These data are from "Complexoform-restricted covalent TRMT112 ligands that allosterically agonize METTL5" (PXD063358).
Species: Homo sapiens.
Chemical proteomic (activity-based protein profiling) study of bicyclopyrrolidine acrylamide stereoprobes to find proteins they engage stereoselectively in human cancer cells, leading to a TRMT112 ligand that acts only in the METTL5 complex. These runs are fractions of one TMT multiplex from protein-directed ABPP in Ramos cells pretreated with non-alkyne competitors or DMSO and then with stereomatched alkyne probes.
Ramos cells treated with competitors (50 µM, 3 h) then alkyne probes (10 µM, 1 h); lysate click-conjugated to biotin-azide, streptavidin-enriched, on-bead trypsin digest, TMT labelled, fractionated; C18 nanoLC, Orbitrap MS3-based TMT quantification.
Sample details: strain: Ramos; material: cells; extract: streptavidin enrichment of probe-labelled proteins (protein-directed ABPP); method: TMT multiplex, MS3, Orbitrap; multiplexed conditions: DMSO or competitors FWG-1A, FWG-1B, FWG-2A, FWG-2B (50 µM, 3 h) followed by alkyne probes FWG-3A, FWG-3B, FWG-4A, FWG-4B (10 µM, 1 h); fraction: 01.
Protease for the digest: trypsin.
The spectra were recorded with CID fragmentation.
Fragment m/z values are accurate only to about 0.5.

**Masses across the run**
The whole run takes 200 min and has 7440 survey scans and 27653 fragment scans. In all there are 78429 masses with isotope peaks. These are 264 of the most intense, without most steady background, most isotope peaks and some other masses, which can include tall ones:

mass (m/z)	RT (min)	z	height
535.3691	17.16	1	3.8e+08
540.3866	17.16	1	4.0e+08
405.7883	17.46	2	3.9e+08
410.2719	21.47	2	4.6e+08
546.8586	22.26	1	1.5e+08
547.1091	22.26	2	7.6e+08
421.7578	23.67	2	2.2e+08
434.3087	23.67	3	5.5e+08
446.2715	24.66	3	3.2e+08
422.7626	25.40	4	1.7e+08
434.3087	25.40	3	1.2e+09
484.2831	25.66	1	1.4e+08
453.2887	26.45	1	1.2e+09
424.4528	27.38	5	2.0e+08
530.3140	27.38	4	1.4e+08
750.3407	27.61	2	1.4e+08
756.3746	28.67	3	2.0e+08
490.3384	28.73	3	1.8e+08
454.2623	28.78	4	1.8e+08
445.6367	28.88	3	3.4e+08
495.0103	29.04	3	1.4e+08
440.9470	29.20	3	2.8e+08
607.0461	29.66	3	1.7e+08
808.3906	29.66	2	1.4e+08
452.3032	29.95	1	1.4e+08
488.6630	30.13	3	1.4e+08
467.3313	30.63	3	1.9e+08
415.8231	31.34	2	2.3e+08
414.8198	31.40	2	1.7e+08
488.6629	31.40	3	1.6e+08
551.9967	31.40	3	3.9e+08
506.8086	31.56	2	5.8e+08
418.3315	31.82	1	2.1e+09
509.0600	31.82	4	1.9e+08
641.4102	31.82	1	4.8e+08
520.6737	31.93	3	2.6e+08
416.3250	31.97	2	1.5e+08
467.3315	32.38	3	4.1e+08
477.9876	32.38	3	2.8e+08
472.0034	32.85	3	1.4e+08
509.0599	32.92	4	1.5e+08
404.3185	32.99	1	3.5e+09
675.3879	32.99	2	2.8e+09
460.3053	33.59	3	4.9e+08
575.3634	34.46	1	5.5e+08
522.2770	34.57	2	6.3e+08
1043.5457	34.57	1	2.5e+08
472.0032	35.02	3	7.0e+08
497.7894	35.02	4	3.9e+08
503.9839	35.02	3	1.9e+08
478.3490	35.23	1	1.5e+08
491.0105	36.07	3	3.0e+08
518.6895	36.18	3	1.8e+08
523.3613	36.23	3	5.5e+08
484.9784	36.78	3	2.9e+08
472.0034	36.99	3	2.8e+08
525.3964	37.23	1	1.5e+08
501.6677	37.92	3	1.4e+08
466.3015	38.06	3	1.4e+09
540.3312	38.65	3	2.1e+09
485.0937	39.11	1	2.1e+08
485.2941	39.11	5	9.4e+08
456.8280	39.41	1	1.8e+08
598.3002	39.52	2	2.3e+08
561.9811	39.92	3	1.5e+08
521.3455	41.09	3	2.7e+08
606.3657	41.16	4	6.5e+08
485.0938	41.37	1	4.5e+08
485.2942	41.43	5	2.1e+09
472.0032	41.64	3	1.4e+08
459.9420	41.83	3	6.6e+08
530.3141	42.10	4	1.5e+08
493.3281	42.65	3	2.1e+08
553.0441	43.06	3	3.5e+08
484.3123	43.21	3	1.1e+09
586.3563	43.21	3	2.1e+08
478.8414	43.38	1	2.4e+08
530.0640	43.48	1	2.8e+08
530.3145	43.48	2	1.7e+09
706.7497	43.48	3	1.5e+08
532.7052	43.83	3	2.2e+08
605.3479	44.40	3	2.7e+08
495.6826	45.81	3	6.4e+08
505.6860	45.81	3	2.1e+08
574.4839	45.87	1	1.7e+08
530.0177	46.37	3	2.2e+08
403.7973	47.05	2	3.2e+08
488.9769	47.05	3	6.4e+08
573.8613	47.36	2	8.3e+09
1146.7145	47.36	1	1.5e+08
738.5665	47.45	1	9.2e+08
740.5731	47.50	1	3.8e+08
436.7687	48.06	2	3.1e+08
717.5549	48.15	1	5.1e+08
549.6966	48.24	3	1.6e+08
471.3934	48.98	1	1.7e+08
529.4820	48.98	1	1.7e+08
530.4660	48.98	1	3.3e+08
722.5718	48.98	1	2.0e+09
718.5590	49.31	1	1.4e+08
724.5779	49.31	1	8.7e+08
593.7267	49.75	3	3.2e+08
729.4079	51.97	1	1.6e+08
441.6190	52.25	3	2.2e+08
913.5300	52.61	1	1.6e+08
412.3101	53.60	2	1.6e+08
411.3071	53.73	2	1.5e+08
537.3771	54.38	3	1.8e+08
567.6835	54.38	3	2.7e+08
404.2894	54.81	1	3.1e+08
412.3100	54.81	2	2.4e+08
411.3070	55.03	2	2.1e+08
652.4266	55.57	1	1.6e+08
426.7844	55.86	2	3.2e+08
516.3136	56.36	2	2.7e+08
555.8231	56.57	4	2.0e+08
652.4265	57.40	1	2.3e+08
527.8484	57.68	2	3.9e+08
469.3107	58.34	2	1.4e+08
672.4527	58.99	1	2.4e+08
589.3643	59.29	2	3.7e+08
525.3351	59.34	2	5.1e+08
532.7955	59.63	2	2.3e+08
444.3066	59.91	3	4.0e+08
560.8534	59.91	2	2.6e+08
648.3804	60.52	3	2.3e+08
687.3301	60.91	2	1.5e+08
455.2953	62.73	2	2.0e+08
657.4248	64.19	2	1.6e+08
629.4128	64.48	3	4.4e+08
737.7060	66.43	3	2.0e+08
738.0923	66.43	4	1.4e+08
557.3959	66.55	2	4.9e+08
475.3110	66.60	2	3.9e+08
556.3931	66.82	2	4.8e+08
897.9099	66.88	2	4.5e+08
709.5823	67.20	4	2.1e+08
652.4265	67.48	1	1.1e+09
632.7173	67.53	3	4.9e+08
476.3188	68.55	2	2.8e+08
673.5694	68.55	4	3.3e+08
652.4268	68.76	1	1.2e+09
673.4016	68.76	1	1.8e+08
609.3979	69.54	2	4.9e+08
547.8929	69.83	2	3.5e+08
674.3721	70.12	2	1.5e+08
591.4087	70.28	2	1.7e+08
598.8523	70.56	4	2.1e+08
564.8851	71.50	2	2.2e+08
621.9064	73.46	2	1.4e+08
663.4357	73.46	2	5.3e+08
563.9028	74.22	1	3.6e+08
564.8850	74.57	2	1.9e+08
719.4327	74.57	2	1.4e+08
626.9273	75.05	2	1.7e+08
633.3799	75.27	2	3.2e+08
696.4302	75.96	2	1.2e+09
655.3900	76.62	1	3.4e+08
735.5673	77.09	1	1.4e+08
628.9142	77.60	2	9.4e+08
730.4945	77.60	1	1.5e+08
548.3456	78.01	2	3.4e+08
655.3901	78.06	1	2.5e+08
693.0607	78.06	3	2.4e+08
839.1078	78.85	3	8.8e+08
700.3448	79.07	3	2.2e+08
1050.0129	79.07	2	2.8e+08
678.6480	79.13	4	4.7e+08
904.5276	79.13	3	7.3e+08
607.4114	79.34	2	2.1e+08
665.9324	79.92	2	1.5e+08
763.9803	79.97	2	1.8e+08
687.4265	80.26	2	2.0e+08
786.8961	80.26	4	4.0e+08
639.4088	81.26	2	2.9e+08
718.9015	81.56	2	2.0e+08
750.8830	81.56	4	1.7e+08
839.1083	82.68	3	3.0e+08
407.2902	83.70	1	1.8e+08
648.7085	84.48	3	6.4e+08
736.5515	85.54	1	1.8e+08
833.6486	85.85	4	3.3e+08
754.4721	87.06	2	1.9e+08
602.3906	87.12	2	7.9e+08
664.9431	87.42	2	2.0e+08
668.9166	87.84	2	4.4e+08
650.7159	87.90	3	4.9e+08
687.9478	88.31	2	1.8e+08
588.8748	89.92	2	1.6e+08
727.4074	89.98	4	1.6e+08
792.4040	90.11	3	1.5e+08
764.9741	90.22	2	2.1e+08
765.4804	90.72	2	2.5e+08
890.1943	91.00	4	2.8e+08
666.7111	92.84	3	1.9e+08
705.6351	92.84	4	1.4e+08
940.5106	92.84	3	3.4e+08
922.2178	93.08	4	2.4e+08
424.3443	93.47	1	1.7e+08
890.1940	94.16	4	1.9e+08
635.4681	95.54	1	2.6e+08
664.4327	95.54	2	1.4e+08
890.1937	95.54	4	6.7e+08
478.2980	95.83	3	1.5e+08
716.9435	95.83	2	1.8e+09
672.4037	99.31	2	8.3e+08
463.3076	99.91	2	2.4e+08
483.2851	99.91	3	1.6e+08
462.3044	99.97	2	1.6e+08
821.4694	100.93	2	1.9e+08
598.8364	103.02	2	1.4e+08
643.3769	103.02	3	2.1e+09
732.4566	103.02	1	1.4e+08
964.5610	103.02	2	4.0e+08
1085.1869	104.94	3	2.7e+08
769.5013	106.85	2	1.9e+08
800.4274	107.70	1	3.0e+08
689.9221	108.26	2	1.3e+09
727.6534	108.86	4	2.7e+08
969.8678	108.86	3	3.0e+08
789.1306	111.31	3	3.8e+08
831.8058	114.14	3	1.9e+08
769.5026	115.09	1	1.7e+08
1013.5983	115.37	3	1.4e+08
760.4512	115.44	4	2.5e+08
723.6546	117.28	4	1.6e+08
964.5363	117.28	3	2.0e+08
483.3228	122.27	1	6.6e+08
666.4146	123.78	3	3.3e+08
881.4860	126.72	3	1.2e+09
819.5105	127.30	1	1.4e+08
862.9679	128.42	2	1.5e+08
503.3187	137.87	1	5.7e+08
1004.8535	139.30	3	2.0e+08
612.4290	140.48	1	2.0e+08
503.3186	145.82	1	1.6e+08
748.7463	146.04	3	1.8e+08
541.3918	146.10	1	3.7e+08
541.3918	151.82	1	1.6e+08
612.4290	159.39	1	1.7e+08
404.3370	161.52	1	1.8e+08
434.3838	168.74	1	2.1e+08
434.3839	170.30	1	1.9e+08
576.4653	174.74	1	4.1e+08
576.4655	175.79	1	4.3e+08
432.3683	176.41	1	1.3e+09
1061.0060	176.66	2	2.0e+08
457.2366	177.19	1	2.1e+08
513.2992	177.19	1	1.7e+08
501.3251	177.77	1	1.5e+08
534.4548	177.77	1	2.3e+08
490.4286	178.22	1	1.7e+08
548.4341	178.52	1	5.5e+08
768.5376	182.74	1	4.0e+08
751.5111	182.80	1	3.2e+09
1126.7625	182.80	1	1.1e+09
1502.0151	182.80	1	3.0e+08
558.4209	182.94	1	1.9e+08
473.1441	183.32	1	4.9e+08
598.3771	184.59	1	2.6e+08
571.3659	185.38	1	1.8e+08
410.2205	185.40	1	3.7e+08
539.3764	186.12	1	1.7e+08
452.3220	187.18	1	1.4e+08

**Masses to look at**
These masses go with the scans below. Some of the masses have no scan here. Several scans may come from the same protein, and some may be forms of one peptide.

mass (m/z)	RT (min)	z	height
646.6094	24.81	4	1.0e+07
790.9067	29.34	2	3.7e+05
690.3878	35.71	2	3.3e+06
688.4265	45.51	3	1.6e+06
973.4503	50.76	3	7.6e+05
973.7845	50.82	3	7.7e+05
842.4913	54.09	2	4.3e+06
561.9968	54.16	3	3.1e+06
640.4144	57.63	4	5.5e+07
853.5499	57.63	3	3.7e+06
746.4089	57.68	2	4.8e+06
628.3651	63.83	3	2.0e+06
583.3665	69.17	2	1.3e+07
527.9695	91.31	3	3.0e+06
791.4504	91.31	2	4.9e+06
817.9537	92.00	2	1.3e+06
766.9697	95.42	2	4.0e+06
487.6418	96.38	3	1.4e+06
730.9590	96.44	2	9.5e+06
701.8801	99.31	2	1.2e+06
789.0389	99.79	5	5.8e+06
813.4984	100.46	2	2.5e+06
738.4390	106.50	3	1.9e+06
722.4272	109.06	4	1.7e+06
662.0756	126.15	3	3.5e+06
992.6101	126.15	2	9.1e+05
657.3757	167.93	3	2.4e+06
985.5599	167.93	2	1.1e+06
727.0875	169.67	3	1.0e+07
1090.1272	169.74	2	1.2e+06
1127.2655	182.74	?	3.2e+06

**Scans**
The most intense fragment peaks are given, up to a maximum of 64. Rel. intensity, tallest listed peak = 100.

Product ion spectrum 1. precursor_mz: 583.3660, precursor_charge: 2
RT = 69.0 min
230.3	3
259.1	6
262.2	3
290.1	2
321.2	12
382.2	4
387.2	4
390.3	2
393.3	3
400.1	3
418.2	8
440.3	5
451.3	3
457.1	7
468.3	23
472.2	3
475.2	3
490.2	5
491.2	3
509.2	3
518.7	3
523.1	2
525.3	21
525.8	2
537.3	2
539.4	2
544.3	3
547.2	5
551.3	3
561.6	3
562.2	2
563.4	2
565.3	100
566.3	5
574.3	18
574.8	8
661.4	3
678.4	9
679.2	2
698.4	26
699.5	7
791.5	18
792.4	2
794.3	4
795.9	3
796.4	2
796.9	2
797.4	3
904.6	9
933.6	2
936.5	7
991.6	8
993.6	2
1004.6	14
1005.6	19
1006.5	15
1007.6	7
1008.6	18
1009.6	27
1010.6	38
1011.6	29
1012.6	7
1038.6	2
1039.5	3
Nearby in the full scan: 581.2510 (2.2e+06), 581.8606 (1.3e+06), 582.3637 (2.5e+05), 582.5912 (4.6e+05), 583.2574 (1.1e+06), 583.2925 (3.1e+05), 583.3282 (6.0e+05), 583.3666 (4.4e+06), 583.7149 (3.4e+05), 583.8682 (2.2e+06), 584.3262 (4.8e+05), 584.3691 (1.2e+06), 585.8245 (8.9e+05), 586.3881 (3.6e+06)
Explained peaks:
| m/z | ion |
|---|---|
| 565.3 | b2 |
| 698.4 | y6 |
| 468.3 | b1 |
| 791.5 | b4 |
| 574.3 | precursor-H2O 2+ |
| 678.4 | b3 |
| 904.6 | b5 |
| 991.6 | b6 |
| 699.5 | y6 iso1 |
| 566.3 | b2 iso1 |
| 440.3 | a1 |
| 547.2 | b2-H2O |
| 262.2 | y2 |
| 679.2 | b3 iso1 |
| 537.3 | a2 |
| 792.4 | b4 iso1 |
Best hit: (tmtpro)-YPLLISR
Conf.: 95%
Runners-up: none

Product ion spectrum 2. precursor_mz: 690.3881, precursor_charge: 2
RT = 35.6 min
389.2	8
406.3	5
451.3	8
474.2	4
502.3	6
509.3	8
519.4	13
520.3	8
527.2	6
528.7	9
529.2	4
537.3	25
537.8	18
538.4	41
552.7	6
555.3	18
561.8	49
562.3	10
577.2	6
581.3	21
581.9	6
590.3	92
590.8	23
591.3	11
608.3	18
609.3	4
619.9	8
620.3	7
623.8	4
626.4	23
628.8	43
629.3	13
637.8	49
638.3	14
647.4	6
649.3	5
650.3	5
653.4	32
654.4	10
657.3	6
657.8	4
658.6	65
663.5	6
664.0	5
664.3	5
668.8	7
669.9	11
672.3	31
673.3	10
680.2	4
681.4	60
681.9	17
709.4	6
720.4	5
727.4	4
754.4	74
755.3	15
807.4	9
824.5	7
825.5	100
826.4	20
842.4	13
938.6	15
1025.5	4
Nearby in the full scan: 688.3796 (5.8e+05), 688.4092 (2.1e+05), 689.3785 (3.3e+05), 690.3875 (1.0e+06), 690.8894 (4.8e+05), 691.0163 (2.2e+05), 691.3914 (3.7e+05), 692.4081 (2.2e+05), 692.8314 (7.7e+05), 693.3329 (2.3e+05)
Explained peaks:
| m/z | ion |
|---|---|
| 825.5 | y5 |
| 590.3 | y9 2+ |
| 754.4 | y4 |
| 681.4 | precursor-H2O 2+ |
| 637.8 | b10 2+ or y10-H2O 2+ |
| 561.8 | y8 2+ |
| 538.4 | y2 |
| 653.4 | y3 |
| 537.3 | b6-H2O |
| 626.4 | b7 |
| 826.4 | y5 iso1 |
| 608.3 | b7-H2O |
| 555.3 | b6 |
| 938.6 | y6 |
| 755.3 | y4 iso1 |
| 842.4 | b9 |
| 654.4 | y3 iso1 |
| 824.5 | b9-H2O |
| 709.4 | b8-H2O |
| 609.3 | b7-H2O iso1 |
| 727.4 | b8 |
| 1025.5 | y7 |
Best hit: SLGPSLATDK(tmtpro)S
Conf.: 99%
Runners-up: none

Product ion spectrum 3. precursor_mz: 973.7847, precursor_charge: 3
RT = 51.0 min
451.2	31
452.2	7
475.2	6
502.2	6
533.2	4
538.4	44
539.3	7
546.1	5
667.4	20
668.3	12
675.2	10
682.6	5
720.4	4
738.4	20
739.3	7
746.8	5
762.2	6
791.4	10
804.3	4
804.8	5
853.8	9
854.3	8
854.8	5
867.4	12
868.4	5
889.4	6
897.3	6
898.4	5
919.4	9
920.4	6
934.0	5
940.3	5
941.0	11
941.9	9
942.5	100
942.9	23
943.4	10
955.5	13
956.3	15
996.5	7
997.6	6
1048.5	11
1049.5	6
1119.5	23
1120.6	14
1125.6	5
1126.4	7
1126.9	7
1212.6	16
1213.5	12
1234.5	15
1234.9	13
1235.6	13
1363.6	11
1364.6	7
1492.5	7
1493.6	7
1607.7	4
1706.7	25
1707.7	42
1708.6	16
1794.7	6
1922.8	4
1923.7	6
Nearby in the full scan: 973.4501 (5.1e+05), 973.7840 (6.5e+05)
Explained peaks:
| m/z | ion |
|---|---|
| 538.4 | y2 |
| 451.2 | y1 |
| 1706.7 | b12 |
| 1119.5 | b7 |
| 667.4 | y3 |
| 738.4 | y4 |
| 1212.6 | y8 |
| 1234.5 | b8 |
| 1120.6 | b7 iso1 |
| 1234.9 | b19 2+ |
| 1213.5 | y8 iso1 |
| 867.4 | y5 |
| 1363.6 | b9 |
| 1048.5 | b6 |
| 791.4 | b4 |
| 853.8 | b12 2+ |
| 919.4 | b5 |
| 739.3 | y4 iso1 |
| 539.3 | y2 iso1 |
| 1364.6 | b9 iso1 |
| 1492.5 | b10 |
| 1493.6 | b10 iso1 |
| 1126.9 | b17 2+ |
| 452.2 | y1 iso1 |
| 996.5 | y6 |
| 897.3 | b13 2+ |
| 920.4 | b5 iso1 |
| 1049.5 | b6 iso1 |
| 868.4 | y5 iso1 |
| 804.8 | b11 2+ |
| 1125.6 | y7 |
| 746.8 | b10 2+ |
| 1607.7 | b11 |
| 720.4 | y4-H2O |
| 533.2 | b2 |
| 1922.8 | b14 |
Best hit: (tmtpro)-VEEEQEADEEDVSEEEAESK(tmtpro) picked at isotope +1
Conf.: 99%
Runners-up: none

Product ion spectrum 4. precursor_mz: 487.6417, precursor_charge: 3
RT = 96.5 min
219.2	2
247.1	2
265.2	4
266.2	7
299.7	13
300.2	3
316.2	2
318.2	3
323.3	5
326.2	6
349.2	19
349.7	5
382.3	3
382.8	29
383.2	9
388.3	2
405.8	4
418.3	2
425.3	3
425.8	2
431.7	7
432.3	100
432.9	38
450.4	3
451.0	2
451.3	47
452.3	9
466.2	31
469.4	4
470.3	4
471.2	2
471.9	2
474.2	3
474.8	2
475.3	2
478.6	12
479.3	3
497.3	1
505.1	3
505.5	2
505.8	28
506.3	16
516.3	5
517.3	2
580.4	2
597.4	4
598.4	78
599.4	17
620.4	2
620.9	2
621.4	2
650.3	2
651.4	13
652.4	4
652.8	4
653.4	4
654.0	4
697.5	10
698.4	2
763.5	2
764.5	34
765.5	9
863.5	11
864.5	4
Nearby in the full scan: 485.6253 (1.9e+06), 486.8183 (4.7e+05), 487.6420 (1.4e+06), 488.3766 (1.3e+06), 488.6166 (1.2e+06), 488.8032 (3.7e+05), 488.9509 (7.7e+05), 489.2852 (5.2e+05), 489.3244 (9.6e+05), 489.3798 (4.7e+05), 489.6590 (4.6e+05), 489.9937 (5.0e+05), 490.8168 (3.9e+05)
Explained peaks:
| m/z | ion |
|---|---|
| 432.3 | b5 2+ |
| 598.4 | y2 |
| 451.3 | y1 |
| 764.5 | b4 |
| 382.8 | b4 2+ |
| 505.8 | b6 2+ |
| 349.2 | y3 2+ |
| 599.4 | y2 iso1 |
| 651.4 | b3 |
| 299.7 | y2 2+ |
| 863.5 | b5 |
| 697.5 | y3 |
| 765.5 | b4 iso1 |
| 452.3 | y1 iso1 |
| 652.4 | b3 iso1 |
| 405.8 | y4 2+ |
| 698.4 | y3 iso1 |
Best hit: (tmtpro)-QFAIVFK(tmtpro)
Conf.: 99%
Runners-up: none

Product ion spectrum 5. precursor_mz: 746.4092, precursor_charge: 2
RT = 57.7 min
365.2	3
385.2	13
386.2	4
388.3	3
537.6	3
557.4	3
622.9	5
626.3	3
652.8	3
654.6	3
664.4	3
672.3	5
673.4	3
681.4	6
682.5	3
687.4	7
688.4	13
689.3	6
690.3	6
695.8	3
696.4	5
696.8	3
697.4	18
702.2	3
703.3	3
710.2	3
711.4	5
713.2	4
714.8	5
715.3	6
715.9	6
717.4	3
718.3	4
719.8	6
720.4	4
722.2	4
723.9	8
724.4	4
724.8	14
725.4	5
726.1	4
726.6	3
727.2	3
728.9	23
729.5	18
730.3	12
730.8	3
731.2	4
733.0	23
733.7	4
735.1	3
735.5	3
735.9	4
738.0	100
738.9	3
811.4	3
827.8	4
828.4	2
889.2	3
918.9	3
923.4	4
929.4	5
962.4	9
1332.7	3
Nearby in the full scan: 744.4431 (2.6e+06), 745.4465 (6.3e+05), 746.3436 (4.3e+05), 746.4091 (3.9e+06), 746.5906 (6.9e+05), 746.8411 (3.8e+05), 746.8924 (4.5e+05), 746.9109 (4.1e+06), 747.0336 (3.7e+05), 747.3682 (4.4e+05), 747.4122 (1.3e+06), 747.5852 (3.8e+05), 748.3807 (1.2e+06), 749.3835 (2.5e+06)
Explained peaks:
| m/z | ion |
|---|---|
| 697.4 | y3 |
| 681.4 | b3 |
| 811.4 | y4 |
| 682.5 | b3 iso1 |
| 664.4 | b3-NH3 |
Best hit: (tmtpro)-NDFNVM(ox)K(tmtpro)
Conf.: 85%
Runners-up: none

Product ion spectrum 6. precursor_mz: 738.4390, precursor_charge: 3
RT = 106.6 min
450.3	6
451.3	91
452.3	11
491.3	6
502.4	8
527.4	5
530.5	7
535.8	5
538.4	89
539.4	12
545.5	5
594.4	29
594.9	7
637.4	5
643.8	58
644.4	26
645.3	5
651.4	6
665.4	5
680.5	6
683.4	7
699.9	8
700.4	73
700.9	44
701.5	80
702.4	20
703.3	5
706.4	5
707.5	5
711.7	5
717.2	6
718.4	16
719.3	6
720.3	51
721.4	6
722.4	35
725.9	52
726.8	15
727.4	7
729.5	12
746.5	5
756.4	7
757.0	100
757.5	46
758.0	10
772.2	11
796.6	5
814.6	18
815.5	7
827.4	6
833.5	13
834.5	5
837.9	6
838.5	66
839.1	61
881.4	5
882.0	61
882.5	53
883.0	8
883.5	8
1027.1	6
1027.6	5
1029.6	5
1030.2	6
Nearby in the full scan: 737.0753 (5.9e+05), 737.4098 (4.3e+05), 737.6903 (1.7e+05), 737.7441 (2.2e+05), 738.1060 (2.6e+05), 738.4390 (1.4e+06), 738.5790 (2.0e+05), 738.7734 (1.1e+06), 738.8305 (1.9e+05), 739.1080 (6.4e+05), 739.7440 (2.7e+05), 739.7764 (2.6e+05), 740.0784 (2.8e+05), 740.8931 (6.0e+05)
Explained peaks:
| m/z | ion |
|---|---|
| 757.0 | b13 2+ |
| 451.3 | y1 |
| 538.4 | y2 |
| 701.5 | y3 |
| 700.4 | b12 2+ |
| 838.5 | b14 2+ |
| 882.0 | b15 2+ |
| 643.8 | b11 2+ |
| 594.4 | b10 2+ |
| 702.4 | y3 iso1 |
| 814.6 | y4 |
| 718.4 | a5 |
| 833.5 | b6 or y13 2+ |
| 729.5 | b5-NH3 |
| 539.4 | y2 iso1 |
| 452.3 | y1 iso1 |
| 683.4 | y3-H2O |
| 491.3 | b2 |
| 746.5 | b5 |
| 796.6 | y4-H2O |
Best hit: (tmtpro)-SVGPTSPSAVVLLYSK(tmtpro)
Conf.: 99%
Runners-up: none

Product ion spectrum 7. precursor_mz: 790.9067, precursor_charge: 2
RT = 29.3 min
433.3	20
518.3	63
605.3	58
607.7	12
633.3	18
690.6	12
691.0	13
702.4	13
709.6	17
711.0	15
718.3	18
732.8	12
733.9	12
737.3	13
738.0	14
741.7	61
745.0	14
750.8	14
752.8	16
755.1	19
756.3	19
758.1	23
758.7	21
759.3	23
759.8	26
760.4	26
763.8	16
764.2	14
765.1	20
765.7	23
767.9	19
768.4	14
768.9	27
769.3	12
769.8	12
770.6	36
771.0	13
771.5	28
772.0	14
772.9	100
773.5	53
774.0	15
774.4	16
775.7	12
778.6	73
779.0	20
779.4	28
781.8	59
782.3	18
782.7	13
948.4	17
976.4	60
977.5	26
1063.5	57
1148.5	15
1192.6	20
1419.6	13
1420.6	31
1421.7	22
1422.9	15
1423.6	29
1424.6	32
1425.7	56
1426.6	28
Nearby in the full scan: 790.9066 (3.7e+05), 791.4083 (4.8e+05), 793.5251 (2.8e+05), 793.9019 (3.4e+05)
Explained peaks:
| m/z | ion |
|---|---|
| 518.3 | y4 |
| 976.4 | y8 |
| 781.8 | precursor-H2O 2+ |
| 605.3 | b3 |
| 1063.5 | b7 |
| 977.5 | y8 iso1 |
| 433.3 | b1 |
| 1192.6 | b8 |
| 718.3 | b4 |
| 633.3 | y5 |
| 948.4 | b6 |
| 1148.5 | y10 |
Best hit: (tmtpro)-QGDITEDETIR
Conf.: 99%
Runners-up: none

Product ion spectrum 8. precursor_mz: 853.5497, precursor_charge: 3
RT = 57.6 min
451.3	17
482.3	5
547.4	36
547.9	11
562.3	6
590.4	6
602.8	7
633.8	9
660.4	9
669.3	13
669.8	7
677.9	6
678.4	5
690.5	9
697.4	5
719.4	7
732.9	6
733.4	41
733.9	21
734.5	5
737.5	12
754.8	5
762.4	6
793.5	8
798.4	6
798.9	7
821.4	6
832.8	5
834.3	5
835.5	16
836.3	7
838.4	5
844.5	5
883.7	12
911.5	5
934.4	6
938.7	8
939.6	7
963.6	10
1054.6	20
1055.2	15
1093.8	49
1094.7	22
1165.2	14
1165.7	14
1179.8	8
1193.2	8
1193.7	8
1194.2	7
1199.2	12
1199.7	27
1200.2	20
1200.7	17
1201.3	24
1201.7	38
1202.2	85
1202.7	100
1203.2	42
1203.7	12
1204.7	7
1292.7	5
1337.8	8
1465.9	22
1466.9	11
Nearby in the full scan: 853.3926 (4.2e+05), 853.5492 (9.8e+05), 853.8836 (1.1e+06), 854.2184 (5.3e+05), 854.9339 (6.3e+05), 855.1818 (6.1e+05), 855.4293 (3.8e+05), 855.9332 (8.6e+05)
Explained peaks:
| m/z | ion |
|---|---|
| 1093.8 | y4 |
| 733.4 | b8 2+ |
| 547.4 | y4 2+ |
| 1465.9 | b8 |
| 1094.7 | y4 iso1 |
| 1054.6 | b11 2+ |
| 451.3 | y1 |
| 669.3 | b7 2+ |
| 883.7 | y2 |
| 737.5 | b1 |
| 1466.9 | b8 iso1 |
| 963.6 | b3 |
| 660.4 | b7-H2O 2+ |
| 633.8 | b6 2+ |
| 690.5 | y7 2+ |
| 1179.8 | b5 |
| 1337.8 | b7 |
| 798.4 | y9 2+ |
| 590.4 | b5 2+ |
| 911.5 | y11 2+ |
| 482.3 | b3 2+ |
Best hit: (tmtpro)-K(tmtpro)LLSESAQPLK(tmtpro)K(tmtpro)
Conf.: 99%
Runners-up: none

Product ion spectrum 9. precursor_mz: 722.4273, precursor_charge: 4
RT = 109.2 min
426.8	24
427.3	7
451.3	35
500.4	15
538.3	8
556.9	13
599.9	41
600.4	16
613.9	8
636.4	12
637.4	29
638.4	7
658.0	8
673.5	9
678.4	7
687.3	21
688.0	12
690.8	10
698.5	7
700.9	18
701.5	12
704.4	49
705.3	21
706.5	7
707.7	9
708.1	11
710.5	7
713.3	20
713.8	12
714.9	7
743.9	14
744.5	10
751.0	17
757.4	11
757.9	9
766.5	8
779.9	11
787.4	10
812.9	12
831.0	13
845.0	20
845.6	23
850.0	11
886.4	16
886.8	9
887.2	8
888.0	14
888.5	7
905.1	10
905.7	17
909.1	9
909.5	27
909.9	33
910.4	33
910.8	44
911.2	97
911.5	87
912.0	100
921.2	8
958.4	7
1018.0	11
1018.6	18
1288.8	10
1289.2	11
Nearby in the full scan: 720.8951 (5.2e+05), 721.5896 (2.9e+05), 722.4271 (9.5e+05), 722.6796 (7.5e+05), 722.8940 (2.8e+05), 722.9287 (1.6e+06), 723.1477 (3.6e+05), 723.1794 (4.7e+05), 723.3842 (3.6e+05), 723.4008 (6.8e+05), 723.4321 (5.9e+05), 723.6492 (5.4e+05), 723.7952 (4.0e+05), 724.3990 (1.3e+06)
Explained peaks:
| m/z | ion |
|---|---|
| 599.9 | y4 2+ |
| 451.3 | y1 |
| 637.4 | y2 |
| 426.8 | b2 2+ |
| 687.3 | b6 2+ |
| 845.0 | b9 2+ |
| 700.9 | y6 2+ |
| 751.0 | b11 3+ |
| 500.4 | b3 2+ |
| 888.0 | y9 2+ |
| 743.9 | b7 2+ |
| 556.9 | b4 2+ |
| 831.0 | y8 2+ |
| 1018.0 | y11 2+ |
| 708.1 | b10 3+ |
| 757.4 | y7 2+ |
| 787.4 | b8 2+ |
| 613.9 | b5 2+ |
| 766.5 | y3 |
| 638.4 | y2 iso1 |
| 678.4 | b6-H2O 2+ |
Best hit: (tmtpro)-K(tmtpro)DFINFISDK(tmtpro)EWK(tmtpro)
Conf.: 99%
Runners-up: none

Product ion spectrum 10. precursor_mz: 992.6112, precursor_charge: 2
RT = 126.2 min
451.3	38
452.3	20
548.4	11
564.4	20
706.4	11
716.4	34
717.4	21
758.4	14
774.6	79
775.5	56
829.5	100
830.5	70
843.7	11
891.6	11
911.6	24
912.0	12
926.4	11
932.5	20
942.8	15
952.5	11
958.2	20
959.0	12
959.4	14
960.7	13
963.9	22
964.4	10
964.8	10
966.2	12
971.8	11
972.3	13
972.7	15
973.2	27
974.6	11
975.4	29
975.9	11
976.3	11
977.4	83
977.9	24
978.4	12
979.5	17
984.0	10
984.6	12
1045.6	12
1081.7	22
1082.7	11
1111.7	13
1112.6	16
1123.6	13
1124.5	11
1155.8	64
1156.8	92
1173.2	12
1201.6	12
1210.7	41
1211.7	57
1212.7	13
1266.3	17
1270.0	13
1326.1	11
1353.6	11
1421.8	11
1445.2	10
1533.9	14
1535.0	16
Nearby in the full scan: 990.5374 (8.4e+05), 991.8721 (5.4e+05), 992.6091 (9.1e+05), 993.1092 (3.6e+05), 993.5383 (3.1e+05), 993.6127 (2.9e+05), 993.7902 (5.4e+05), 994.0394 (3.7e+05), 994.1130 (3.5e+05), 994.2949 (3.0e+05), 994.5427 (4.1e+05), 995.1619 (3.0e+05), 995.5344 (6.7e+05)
Explained peaks:
| m/z | ion |
|---|---|
| 829.5 | b4 |
| 774.6 | y4 |
| 1155.8 | y8 |
| 1210.7 | b8 |
| 451.3 | y1 |
| 716.4 | b3 |
| 564.4 | y2 |
| 452.3 | b1 |
| 979.5 | b6-H2O |
| 1535.0 | b11 iso1 |
| 1533.9 | b11 |
| 1111.7 | b7 |
| 926.4 | b5 |
Best hit: (tmtpro)-FTYLPANVPIIK(tmtpro)
Conf.: 99%
Runners-up: none

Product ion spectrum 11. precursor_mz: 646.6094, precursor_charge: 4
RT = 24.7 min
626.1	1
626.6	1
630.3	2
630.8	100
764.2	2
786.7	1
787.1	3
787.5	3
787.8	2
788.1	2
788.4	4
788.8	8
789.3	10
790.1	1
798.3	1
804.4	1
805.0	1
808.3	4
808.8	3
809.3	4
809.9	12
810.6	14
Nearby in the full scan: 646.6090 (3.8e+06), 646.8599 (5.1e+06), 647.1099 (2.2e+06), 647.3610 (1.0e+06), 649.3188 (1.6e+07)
Explained peaks: no ion series assigned
Best hit: (tmtpro)-K(tmtpro)SM(ox)SVYC(cam)TPNK(tmtpro)PSR
Conf.: 60%
Runners-up: none

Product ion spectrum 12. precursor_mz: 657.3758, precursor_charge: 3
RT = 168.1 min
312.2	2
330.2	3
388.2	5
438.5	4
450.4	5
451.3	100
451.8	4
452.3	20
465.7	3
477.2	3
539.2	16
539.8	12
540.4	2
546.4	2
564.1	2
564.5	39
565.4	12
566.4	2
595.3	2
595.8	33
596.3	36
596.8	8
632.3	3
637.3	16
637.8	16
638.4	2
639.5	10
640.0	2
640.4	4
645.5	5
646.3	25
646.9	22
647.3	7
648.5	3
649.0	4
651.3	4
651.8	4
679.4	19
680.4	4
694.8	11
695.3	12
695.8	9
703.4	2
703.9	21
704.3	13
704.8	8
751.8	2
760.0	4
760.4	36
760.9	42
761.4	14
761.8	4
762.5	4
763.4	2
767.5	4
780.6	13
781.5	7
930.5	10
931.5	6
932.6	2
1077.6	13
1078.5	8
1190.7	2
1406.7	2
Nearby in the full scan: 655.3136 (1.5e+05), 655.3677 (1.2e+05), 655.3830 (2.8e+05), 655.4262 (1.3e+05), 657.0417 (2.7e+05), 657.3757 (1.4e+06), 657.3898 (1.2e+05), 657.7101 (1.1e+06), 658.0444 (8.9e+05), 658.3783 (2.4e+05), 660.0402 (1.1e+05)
Explained peaks:
| m/z | ion |
|---|---|
| 451.3 | y1 |
| 760.9 | b10 2+ |
| 564.5 | y2 |
| 596.3 | b7 2+ |
| 646.3 | b8 2+ |
| 703.9 | b9 2+ |
| 679.4 | y3 |
| 539.2 | b6 2+ |
| 637.3 | b8-H2O 2+ |
| 780.6 | y4 |
| 1077.6 | b6 |
| 565.4 | y2 iso1 |
| 694.8 | b9-H2O 2+ |
| 930.5 | b5 |
| 1078.5 | b6 iso1 |
| 781.5 | y4 iso1 |
| 931.5 | b5 iso1 |
| 767.5 | b4 |
| 680.4 | y3 iso1 |
| 465.7 | b5 2+ |
| 1406.7 | b9 |
| 546.4 | y2-H2O |
| 1190.7 | b7 |
Best hit: (tmtpro)-SLFDYFLTDLK(tmtpro)
Conf.: 99%
Runners-up: none

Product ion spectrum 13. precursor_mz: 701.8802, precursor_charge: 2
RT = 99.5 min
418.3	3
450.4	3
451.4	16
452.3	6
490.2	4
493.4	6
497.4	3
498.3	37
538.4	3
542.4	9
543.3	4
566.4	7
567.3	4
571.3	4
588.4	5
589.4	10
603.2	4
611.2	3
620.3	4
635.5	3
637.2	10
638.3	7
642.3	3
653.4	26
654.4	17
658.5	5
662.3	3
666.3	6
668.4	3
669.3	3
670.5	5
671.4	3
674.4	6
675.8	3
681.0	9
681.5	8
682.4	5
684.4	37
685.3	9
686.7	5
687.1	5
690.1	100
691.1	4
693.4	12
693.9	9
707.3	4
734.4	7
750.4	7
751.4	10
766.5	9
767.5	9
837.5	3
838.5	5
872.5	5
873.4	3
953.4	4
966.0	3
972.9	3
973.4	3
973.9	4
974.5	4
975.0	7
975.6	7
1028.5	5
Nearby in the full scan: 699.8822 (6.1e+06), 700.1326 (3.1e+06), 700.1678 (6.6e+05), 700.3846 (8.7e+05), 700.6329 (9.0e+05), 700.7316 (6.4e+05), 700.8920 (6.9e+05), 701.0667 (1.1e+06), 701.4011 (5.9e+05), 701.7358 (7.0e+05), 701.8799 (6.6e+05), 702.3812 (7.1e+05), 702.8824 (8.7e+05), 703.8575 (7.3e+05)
Explained peaks:
| m/z | ion |
|---|---|
| 653.4 | y3 |
| 451.4 | y1 |
| 637.2 | b5 |
| 766.5 | y4 |
| 750.4 | b6 |
| 566.4 | y2 |
| 452.3 | y1 iso1 |
| 620.3 | b5-NH3 |
| 490.2 | b4 |
| 837.5 | b7 |
Best hit: DFINFISDK(tmtpro)
Conf.: 75%
Runners-up: none

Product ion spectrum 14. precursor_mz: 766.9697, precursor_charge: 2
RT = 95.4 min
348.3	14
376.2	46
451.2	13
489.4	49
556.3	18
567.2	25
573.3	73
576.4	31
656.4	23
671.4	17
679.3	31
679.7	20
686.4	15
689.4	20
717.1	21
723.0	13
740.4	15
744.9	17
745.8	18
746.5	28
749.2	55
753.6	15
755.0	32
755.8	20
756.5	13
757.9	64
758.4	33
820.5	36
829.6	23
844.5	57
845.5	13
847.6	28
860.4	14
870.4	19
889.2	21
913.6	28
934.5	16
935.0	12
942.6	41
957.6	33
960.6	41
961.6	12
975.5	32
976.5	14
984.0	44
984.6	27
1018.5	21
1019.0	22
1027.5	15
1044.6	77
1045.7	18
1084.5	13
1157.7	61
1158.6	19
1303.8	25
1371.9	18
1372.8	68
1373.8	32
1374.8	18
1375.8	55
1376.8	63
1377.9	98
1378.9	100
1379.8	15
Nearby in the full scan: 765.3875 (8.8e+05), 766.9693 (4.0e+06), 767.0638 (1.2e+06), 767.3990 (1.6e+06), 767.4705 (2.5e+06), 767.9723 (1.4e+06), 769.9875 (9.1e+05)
Explained peaks:
| m/z | ion |
|---|---|
| 1044.6 | y10 |
| 573.3 | y5 |
| 757.9 | precursor-H2O 2+ |
| 1157.7 | y11 |
| 844.5 | y8 |
| 489.4 | b2 |
| 376.2 | b1 |
| 960.6 | b7 |
| 942.6 | b7-H2O |
| 957.6 | y9 |
| 576.4 | b3 |
| 847.6 | b6 |
| 746.5 | b5 |
| 829.6 | b6-H2O |
| 689.4 | b4 |
| 1158.6 | y11 iso1 |
| 1045.7 | y10 iso1 |
| 556.3 | y5-NH3 |
| 671.4 | b4-H2O |
| 686.4 | y6 |
| 348.3 | a1 |
| 845.5 | y8 iso1 |
| 961.6 | b7 iso1 |
Best hit: (tmtpro)-ALSLGTIPSLTR
Conf.: 99%
Runners-up: none

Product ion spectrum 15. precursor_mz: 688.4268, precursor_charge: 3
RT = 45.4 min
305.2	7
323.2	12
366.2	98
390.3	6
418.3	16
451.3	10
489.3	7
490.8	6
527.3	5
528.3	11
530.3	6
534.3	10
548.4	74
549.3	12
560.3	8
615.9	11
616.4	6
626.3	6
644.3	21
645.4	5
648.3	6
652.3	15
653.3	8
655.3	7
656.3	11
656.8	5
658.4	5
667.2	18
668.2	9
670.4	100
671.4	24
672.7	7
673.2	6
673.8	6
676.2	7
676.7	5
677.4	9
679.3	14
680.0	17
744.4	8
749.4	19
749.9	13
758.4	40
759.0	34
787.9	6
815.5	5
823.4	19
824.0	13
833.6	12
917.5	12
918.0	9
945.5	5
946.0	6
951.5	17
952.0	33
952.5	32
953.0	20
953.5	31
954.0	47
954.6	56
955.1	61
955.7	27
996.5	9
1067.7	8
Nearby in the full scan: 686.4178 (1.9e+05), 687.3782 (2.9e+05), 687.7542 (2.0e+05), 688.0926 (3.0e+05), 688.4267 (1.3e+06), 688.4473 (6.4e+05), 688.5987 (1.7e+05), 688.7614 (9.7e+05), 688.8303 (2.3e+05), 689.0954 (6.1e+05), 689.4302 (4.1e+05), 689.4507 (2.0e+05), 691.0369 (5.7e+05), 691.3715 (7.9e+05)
Explained peaks:
| m/z | ion |
|---|---|
| 548.4 | y2 |
| 758.4 | b9 2+ |
| 823.4 | y10 2+ |
| 418.3 | b1 |
| 833.6 | b6 |
| 549.3 | y2 iso1 |
| 615.9 | y5 2+ |
| 451.3 | y1 |
| 534.3 | y4 2+ |
| 996.5 | b7 |
| 560.3 | b3 |
| 1067.7 | y4 |
| 489.3 | b2 |
| 787.9 | y9 2+ |
| 390.3 | a1 |
| 530.3 | y2-H2O |
Best hit: (tmtpro)-IAATTAYSK(tmtpro)PK(tmtpro)
Conf.: 99%
Runners-up: none

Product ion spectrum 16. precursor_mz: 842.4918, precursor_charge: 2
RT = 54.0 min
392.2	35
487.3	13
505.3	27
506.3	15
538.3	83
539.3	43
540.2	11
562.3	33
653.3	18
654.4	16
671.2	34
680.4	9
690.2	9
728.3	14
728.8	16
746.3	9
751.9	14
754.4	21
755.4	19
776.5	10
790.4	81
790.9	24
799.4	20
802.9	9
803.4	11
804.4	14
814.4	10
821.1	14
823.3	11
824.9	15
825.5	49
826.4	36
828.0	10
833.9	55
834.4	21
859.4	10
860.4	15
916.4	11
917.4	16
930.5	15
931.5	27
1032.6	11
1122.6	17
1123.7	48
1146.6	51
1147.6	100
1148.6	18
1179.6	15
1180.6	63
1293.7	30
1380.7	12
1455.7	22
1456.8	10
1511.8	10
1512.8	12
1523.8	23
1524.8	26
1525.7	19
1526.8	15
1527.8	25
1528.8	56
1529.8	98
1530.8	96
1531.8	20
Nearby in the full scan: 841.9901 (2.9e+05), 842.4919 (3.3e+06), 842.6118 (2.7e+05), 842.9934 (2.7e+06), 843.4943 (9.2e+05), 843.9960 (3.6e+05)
Compared with scan 2, the neutral mass is about 304.21 Da heavier. Shared peaks include scan 2's y2, y3, y4 and y5. Moved by the same mass: that scan's b6 to 859.4, b7 to 930.5, b9 to 1146.6.
Explained peaks:
| m/z | ion |
|---|---|
| 538.3 | y2 |
| 1146.6 | b9 |
| 825.5 | y5 |
| 392.2 | b1 |
| 562.3 | b3 |
| 505.3 | b2 |
| 754.4 | y4 |
| 653.3 | y3 |
| 1122.6 | y8 |
| 930.5 | b7 |
| 1179.6 | y9 |
| 728.3 | b5-H2O |
| 487.3 | b2-H2O |
| 859.4 | b6 |
| 746.3 | b5 |
Best hit: (tmtpro)-SLGPSLATDK(tmtpro)S
Conf.: 99%
Runners-up: none

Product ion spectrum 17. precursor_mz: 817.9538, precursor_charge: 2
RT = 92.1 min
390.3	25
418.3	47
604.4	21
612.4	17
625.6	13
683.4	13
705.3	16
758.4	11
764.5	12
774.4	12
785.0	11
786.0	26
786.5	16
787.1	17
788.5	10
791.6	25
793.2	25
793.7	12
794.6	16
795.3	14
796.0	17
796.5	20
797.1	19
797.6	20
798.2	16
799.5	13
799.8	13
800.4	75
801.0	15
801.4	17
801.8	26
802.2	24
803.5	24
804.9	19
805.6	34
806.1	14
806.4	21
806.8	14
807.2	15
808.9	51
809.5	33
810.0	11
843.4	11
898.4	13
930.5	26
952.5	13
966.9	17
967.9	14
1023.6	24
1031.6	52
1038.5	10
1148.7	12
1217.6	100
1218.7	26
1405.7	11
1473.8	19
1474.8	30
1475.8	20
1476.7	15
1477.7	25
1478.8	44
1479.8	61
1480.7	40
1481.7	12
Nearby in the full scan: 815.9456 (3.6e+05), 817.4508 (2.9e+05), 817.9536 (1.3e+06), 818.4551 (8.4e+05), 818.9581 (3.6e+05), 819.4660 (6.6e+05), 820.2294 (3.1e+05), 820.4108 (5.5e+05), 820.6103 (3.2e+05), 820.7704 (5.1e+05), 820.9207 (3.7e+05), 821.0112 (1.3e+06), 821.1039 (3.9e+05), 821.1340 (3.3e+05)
Explained peaks:
| m/z | ion |
|---|---|
| 1217.6 | y10 |
| 1031.6 | y9 |
| 808.9 | precursor-H2O 2+ |
| 418.3 | b1 |
| 930.5 | y8 |
| 1218.7 | y10 iso1 |
| 390.3 | a1 |
| 1023.6 | b6 |
| 604.4 | b2 |
| 612.4 | y5 |
| 952.5 | b5 |
| 683.4 | y6 |
| 764.5 | a4 |
| 774.4 | b4-H2O |
| 843.4 | y7 |
Best hit: (tmtpro)-LWTSC(cam)APLNIR
Conf.: 99%
Runners-up: none

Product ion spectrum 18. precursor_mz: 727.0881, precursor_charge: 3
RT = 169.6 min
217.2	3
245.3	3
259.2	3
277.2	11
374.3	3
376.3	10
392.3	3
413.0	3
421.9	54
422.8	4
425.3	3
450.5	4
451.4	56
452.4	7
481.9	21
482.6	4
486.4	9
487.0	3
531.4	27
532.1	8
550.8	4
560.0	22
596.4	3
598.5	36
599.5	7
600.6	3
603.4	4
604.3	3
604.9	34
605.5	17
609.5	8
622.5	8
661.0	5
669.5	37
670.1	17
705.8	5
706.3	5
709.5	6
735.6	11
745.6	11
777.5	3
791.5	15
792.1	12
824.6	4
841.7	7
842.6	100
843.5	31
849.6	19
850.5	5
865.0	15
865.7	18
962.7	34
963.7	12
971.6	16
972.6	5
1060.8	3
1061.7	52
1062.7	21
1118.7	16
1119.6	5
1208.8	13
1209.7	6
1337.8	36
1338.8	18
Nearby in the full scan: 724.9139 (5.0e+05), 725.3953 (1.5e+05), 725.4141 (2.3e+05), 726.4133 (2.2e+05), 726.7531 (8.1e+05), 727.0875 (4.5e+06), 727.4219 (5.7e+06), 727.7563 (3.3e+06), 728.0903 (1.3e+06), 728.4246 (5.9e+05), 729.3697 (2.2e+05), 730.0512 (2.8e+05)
Explained peaks:
| m/z | ion |
|---|---|
| 842.6 | y4 |
| 451.4 | y1 |
| 421.9 | y4 2+ |
| 1061.7 | b7 |
| 669.5 | b9 2+ |
| 1337.8 | b9 |
| 598.5 | y2 |
| 604.9 | b8 2+ |
| 962.7 | b6 |
| 843.5 | y4 iso1 |
| 531.4 | b7 2+ |
| 560.0 | y6 2+ |
| 1062.7 | b7 iso1 |
| 481.9 | b6 2+ |
| 849.6 | b5 |
| 1338.8 | b9 iso1 |
| 971.6 | y5 |
| 1118.7 | y6 |
| 791.5 | b11 2+ |
| 1208.8 | b8 |
| 963.7 | b6 iso1 |
| 735.6 | b4 |
| 745.6 | y3 |
| 486.4 | y5 2+ |
| 622.5 | b3 |
| 609.5 | y7 2+ |
| 599.5 | y2 iso1 |
| 1209.7 | b8 iso1 |
| 1119.6 | y6 iso1 |
| 850.5 | b5 iso1 |
| 972.6 | y5 iso1 |
| 824.6 | y4-H2O |
Best hit: (tmtpro)-FGLLNIVM(ox)EPFFK(tmtpro)
Conf.: 99%
Runners-up: none

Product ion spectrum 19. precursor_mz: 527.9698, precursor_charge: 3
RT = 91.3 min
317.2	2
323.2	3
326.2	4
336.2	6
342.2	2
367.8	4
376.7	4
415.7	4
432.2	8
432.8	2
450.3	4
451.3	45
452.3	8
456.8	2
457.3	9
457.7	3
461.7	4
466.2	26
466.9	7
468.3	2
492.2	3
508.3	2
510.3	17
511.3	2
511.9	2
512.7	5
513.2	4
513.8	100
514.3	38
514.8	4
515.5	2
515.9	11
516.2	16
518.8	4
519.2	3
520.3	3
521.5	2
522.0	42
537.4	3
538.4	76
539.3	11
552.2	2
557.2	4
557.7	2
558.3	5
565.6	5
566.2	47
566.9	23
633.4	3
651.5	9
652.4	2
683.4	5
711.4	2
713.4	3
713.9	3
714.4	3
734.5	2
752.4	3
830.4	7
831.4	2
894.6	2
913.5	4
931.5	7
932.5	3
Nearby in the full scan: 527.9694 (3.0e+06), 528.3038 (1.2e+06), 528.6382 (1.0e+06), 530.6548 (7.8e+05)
Explained peaks:
| m/z | ion |
|---|---|
| 513.8 | b6-H2O 2+ |
| 538.4 | y2 |
| 566.2 | b7 2+ or y7 2+ |
| 451.3 | y1 |
| 522.0 | precursor-H2O 3+ |
| 466.2 | b5 2+ |
| 539.3 | y2 iso1 |
| 651.5 | y3 |
| 457.3 | b5-H2O 2+ |
| 830.4 | b4 |
| 931.5 | b5 |
| 683.4 | b3 |
| 913.5 | b5-H2O |
| 415.7 | b4 2+ |
| 450.3 | y5 2+ |
| 932.5 | b5 iso1 |
| 752.4 | y4 |
| 633.4 | y3-H2O |
| 831.4 | b4 iso1 |
| 652.4 | y3 iso1 |
Best hit: (tmtpro)-FC(cam)AFTLSK(tmtpro)
Conf.: 99%
Runners-up: none

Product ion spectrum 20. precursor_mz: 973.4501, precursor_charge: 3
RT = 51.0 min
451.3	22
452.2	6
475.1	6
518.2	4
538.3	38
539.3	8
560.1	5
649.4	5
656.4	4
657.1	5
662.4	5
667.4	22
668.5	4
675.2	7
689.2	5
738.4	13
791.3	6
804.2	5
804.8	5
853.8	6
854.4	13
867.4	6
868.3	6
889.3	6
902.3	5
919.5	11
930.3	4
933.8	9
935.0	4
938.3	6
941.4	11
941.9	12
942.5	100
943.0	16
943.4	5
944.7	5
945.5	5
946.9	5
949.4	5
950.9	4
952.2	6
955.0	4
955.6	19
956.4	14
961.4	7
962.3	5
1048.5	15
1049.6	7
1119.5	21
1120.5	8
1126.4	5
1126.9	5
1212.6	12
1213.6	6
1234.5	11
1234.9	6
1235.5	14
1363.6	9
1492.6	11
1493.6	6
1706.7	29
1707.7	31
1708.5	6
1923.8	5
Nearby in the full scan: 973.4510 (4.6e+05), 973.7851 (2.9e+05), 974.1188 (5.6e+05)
Explained peaks:
| m/z | ion |
|---|---|
| 538.3 | y2 |
| 1707.7 | b12 iso1 |
| 1706.7 | b12 |
| 667.4 | y3 |
| 451.3 | y1 |
| 1119.5 | b7 |
| 1048.5 | b6 |
| 854.4 | b12 2+ |
| 738.4 | y4 |
| 1212.6 | y8 |
| 1492.6 | b10 |
| 919.5 | b5 |
| 1234.5 | b8 or b19 2+ |
| 1363.6 | b9 |
| 539.3 | y2 iso1 |
| 1120.5 | b7 iso1 |
| 1049.6 | b6 iso1 |
| 1493.6 | b10 iso1 |
| 1213.6 | y8 iso1 |
| 867.4 | y5 |
| 452.2 | y1 iso1 |
| 791.3 | b4 |
| 649.4 | y3-H2O |
| 1126.4 | b17 2+ |
| 804.2 | b11 2+ |
| 662.4 | b3 |
| 668.5 | y3 iso1 |
| 656.4 | y9 2+ |
Best hit: (tmtpro)-VEEEQEADEEDVSEEEAESK(tmtpro)
Conf.: 99%
Runners-up: none

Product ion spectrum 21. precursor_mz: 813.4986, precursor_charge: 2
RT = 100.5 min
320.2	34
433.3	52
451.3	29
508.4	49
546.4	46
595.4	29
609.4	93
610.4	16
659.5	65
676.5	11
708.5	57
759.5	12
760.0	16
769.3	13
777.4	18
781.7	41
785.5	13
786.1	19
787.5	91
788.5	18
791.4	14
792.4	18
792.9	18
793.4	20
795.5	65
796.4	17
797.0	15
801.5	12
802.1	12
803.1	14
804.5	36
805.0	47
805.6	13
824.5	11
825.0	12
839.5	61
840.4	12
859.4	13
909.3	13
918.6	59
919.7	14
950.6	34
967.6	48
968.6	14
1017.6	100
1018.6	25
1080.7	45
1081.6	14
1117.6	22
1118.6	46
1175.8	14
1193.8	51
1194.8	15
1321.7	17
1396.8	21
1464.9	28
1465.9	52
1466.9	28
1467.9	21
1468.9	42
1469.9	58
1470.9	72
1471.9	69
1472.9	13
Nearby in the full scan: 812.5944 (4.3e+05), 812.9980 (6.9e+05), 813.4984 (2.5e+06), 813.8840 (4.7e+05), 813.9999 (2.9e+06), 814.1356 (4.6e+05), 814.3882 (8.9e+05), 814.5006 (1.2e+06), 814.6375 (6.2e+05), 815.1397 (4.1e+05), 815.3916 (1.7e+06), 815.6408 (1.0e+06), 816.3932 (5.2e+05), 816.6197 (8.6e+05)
Explained peaks:
| m/z | ion |
|---|---|
| 1017.6 | b6 |
| 609.4 | y3 |
| 787.5 | b4 |
| 659.5 | b3 |
| 839.5 | y5 |
| 918.6 | b5 |
| 708.5 | y4 |
| 433.3 | b1 |
| 1193.8 | y8 |
| 508.4 | y2 |
| 967.6 | y6 |
| 805.0 | precursor-H2O 2+ |
| 1118.6 | b7 |
| 546.4 | b2 |
| 1080.7 | y7 |
| 451.3 | y1 |
| 1018.6 | b6 iso1 |
| 788.5 | b4 iso1 |
| 610.4 | y3 iso1 |
| 1194.8 | y8 iso1 |
| 1081.6 | y7 iso1 |
| 1175.8 | b8 |
| 919.7 | b5 iso1 |
| 968.6 | y6 iso1 |
| 840.4 | y5 iso1 |
Best hit: (tmtpro)-QLLQMVTGK(tmtpro)
Conf.: 99%
Runners-up: none

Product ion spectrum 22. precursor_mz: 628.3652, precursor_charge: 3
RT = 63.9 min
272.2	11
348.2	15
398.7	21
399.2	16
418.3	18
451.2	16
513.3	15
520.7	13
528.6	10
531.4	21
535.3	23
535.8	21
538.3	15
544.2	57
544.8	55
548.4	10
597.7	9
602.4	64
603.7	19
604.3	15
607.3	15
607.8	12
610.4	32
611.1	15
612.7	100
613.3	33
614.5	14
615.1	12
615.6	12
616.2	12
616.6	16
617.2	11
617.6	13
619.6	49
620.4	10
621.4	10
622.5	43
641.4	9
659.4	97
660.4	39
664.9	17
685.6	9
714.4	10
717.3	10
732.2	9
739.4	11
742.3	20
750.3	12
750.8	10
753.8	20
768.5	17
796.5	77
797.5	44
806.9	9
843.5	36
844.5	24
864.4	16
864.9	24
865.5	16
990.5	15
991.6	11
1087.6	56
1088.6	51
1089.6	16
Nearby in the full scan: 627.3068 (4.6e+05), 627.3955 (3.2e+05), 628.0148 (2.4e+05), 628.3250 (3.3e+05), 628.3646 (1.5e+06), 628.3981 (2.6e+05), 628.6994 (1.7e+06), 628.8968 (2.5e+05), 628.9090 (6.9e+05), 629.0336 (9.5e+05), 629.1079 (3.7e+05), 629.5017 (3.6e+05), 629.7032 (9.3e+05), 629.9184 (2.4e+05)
Explained peaks:
| m/z | ion |
|---|---|
| 612.7 | y10 2+ |
| 659.4 | b3 |
| 796.5 | b4 |
| 544.2 | y9 2+ |
| 1087.6 | y9 |
| 797.5 | b4 iso1 |
| 622.5 | precursor-H2O 3+ |
| 660.4 | b3 iso1 |
| 843.5 | y7 |
| 844.5 | y7 iso1 |
| 531.4 | b2 |
| 398.7 | b4 2+ |
| 742.3 | y6 |
| 418.3 | b1 |
| 768.5 | a4 |
| 990.5 | y8 |
| 513.3 | y4 |
| 520.7 | b6 2+ |
| 272.2 | y2 |
| 991.6 | y8 iso1 |
| 641.4 | y5 |
Best hit: (tmtpro)-LLQHPFTTQQLPR
Conf.: 99%
Runners-up: none

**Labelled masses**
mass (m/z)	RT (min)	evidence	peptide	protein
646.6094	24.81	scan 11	(tmtpro)-K(tmtpro)SM(ox)SVYC(cam)TPNK(tmtpro)PSR (uncertain)	ATP2A2, if the peptide is right
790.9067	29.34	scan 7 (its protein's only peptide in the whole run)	(tmtpro)-QGDITEDETIR	VPS36 (rests on one peptide)
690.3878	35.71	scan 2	SLGPSLATDK(tmtpro)S	TMX1
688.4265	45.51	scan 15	(tmtpro)-IAATTAYSK(tmtpro)PK(tmtpro)	MAP3K7
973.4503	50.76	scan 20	(tmtpro)-VEEEQEADEEDVSEEEAESK(tmtpro)	TMX1
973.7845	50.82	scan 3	(tmtpro)-VEEEQEADEEDVSEEEAESK(tmtpro) picked at isotope +1	TMX1
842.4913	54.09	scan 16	(tmtpro)-SLGPSLATDK(tmtpro)S	TMX1
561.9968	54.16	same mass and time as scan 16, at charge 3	(tmtpro)-SLGPSLATDK(tmtpro)S	TMX1
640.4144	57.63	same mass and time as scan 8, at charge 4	(tmtpro)-K(tmtpro)LLSESAQPLK(tmtpro)K(tmtpro)	TMX1
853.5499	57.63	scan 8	(tmtpro)-K(tmtpro)LLSESAQPLK(tmtpro)K(tmtpro)	TMX1
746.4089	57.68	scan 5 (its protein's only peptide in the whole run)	(tmtpro)-NDFNVM(ox)K(tmtpro)	PIWIL1 (rests on one peptide)
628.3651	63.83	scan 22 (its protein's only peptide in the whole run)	(tmtpro)-LLQHPFTTQQLPR	MAP4K2 (rests on one peptide)
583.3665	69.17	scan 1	(tmtpro)-YPLLISR	ARHGEF2
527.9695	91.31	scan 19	(tmtpro)-FC(cam)AFTLSK(tmtpro)	GNPAT
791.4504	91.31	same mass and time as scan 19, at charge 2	(tmtpro)-FC(cam)AFTLSK(tmtpro)	GNPAT
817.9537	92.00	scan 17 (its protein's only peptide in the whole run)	(tmtpro)-LWTSC(cam)APLNIR	IVNS1ABP (rests on one peptide)
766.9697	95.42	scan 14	(tmtpro)-ALSLGTIPSLTR	TMEM201
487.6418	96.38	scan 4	(tmtpro)-QFAIVFK(tmtpro)	NFKB1
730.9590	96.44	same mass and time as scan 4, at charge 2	(tmtpro)-QFAIVFK(tmtpro)	NFKB1
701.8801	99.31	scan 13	DFINFISDK(tmtpro) (uncertain)	TMX1, if the peptide is right
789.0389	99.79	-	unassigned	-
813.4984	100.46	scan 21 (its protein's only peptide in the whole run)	(tmtpro)-QLLQMVTGK(tmtpro)	SENP1 (rests on one peptide)
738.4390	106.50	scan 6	(tmtpro)-SVGPTSPSAVVLLYSK(tmtpro)	GNPAT
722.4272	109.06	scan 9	(tmtpro)-K(tmtpro)DFINFISDK(tmtpro)EWK(tmtpro)	TMX1
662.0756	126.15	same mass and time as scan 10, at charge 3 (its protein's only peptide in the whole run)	(tmtpro)-FTYLPANVPIIK(tmtpro)	NFATC1 (rests on one peptide)
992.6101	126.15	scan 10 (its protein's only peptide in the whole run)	(tmtpro)-FTYLPANVPIIK(tmtpro)	NFATC1 (rests on one peptide)
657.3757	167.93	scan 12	(tmtpro)-SLFDYFLTDLK(tmtpro)	TIGAR
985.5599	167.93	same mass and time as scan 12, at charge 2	(tmtpro)-SLFDYFLTDLK(tmtpro)	TIGAR
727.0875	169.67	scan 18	(tmtpro)-FGLLNIVM(ox)EPFFK(tmtpro)	GNPAT
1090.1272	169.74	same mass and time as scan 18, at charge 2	(tmtpro)-FGLLNIVM(ox)EPFFK(tmtpro)	GNPAT
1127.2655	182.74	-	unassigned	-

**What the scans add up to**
- Scans 2, 3, 8, 9, 16 and 20: 4 peptides of Thioredoxin-related transmembrane protein 1 (TMX1, Q9H3N1). These scans cover residues 121-133, 223-254 and 270-280 of its 280 residues. Scan 13 may belong here too.
- Scans 6, 18 and 19: 3 peptides of Dihydroxyacetone phosphate acyltransferase (GNPAT, O15228). These scans cover residues 12-27, 121-128 and 257-269 of its 680 residues.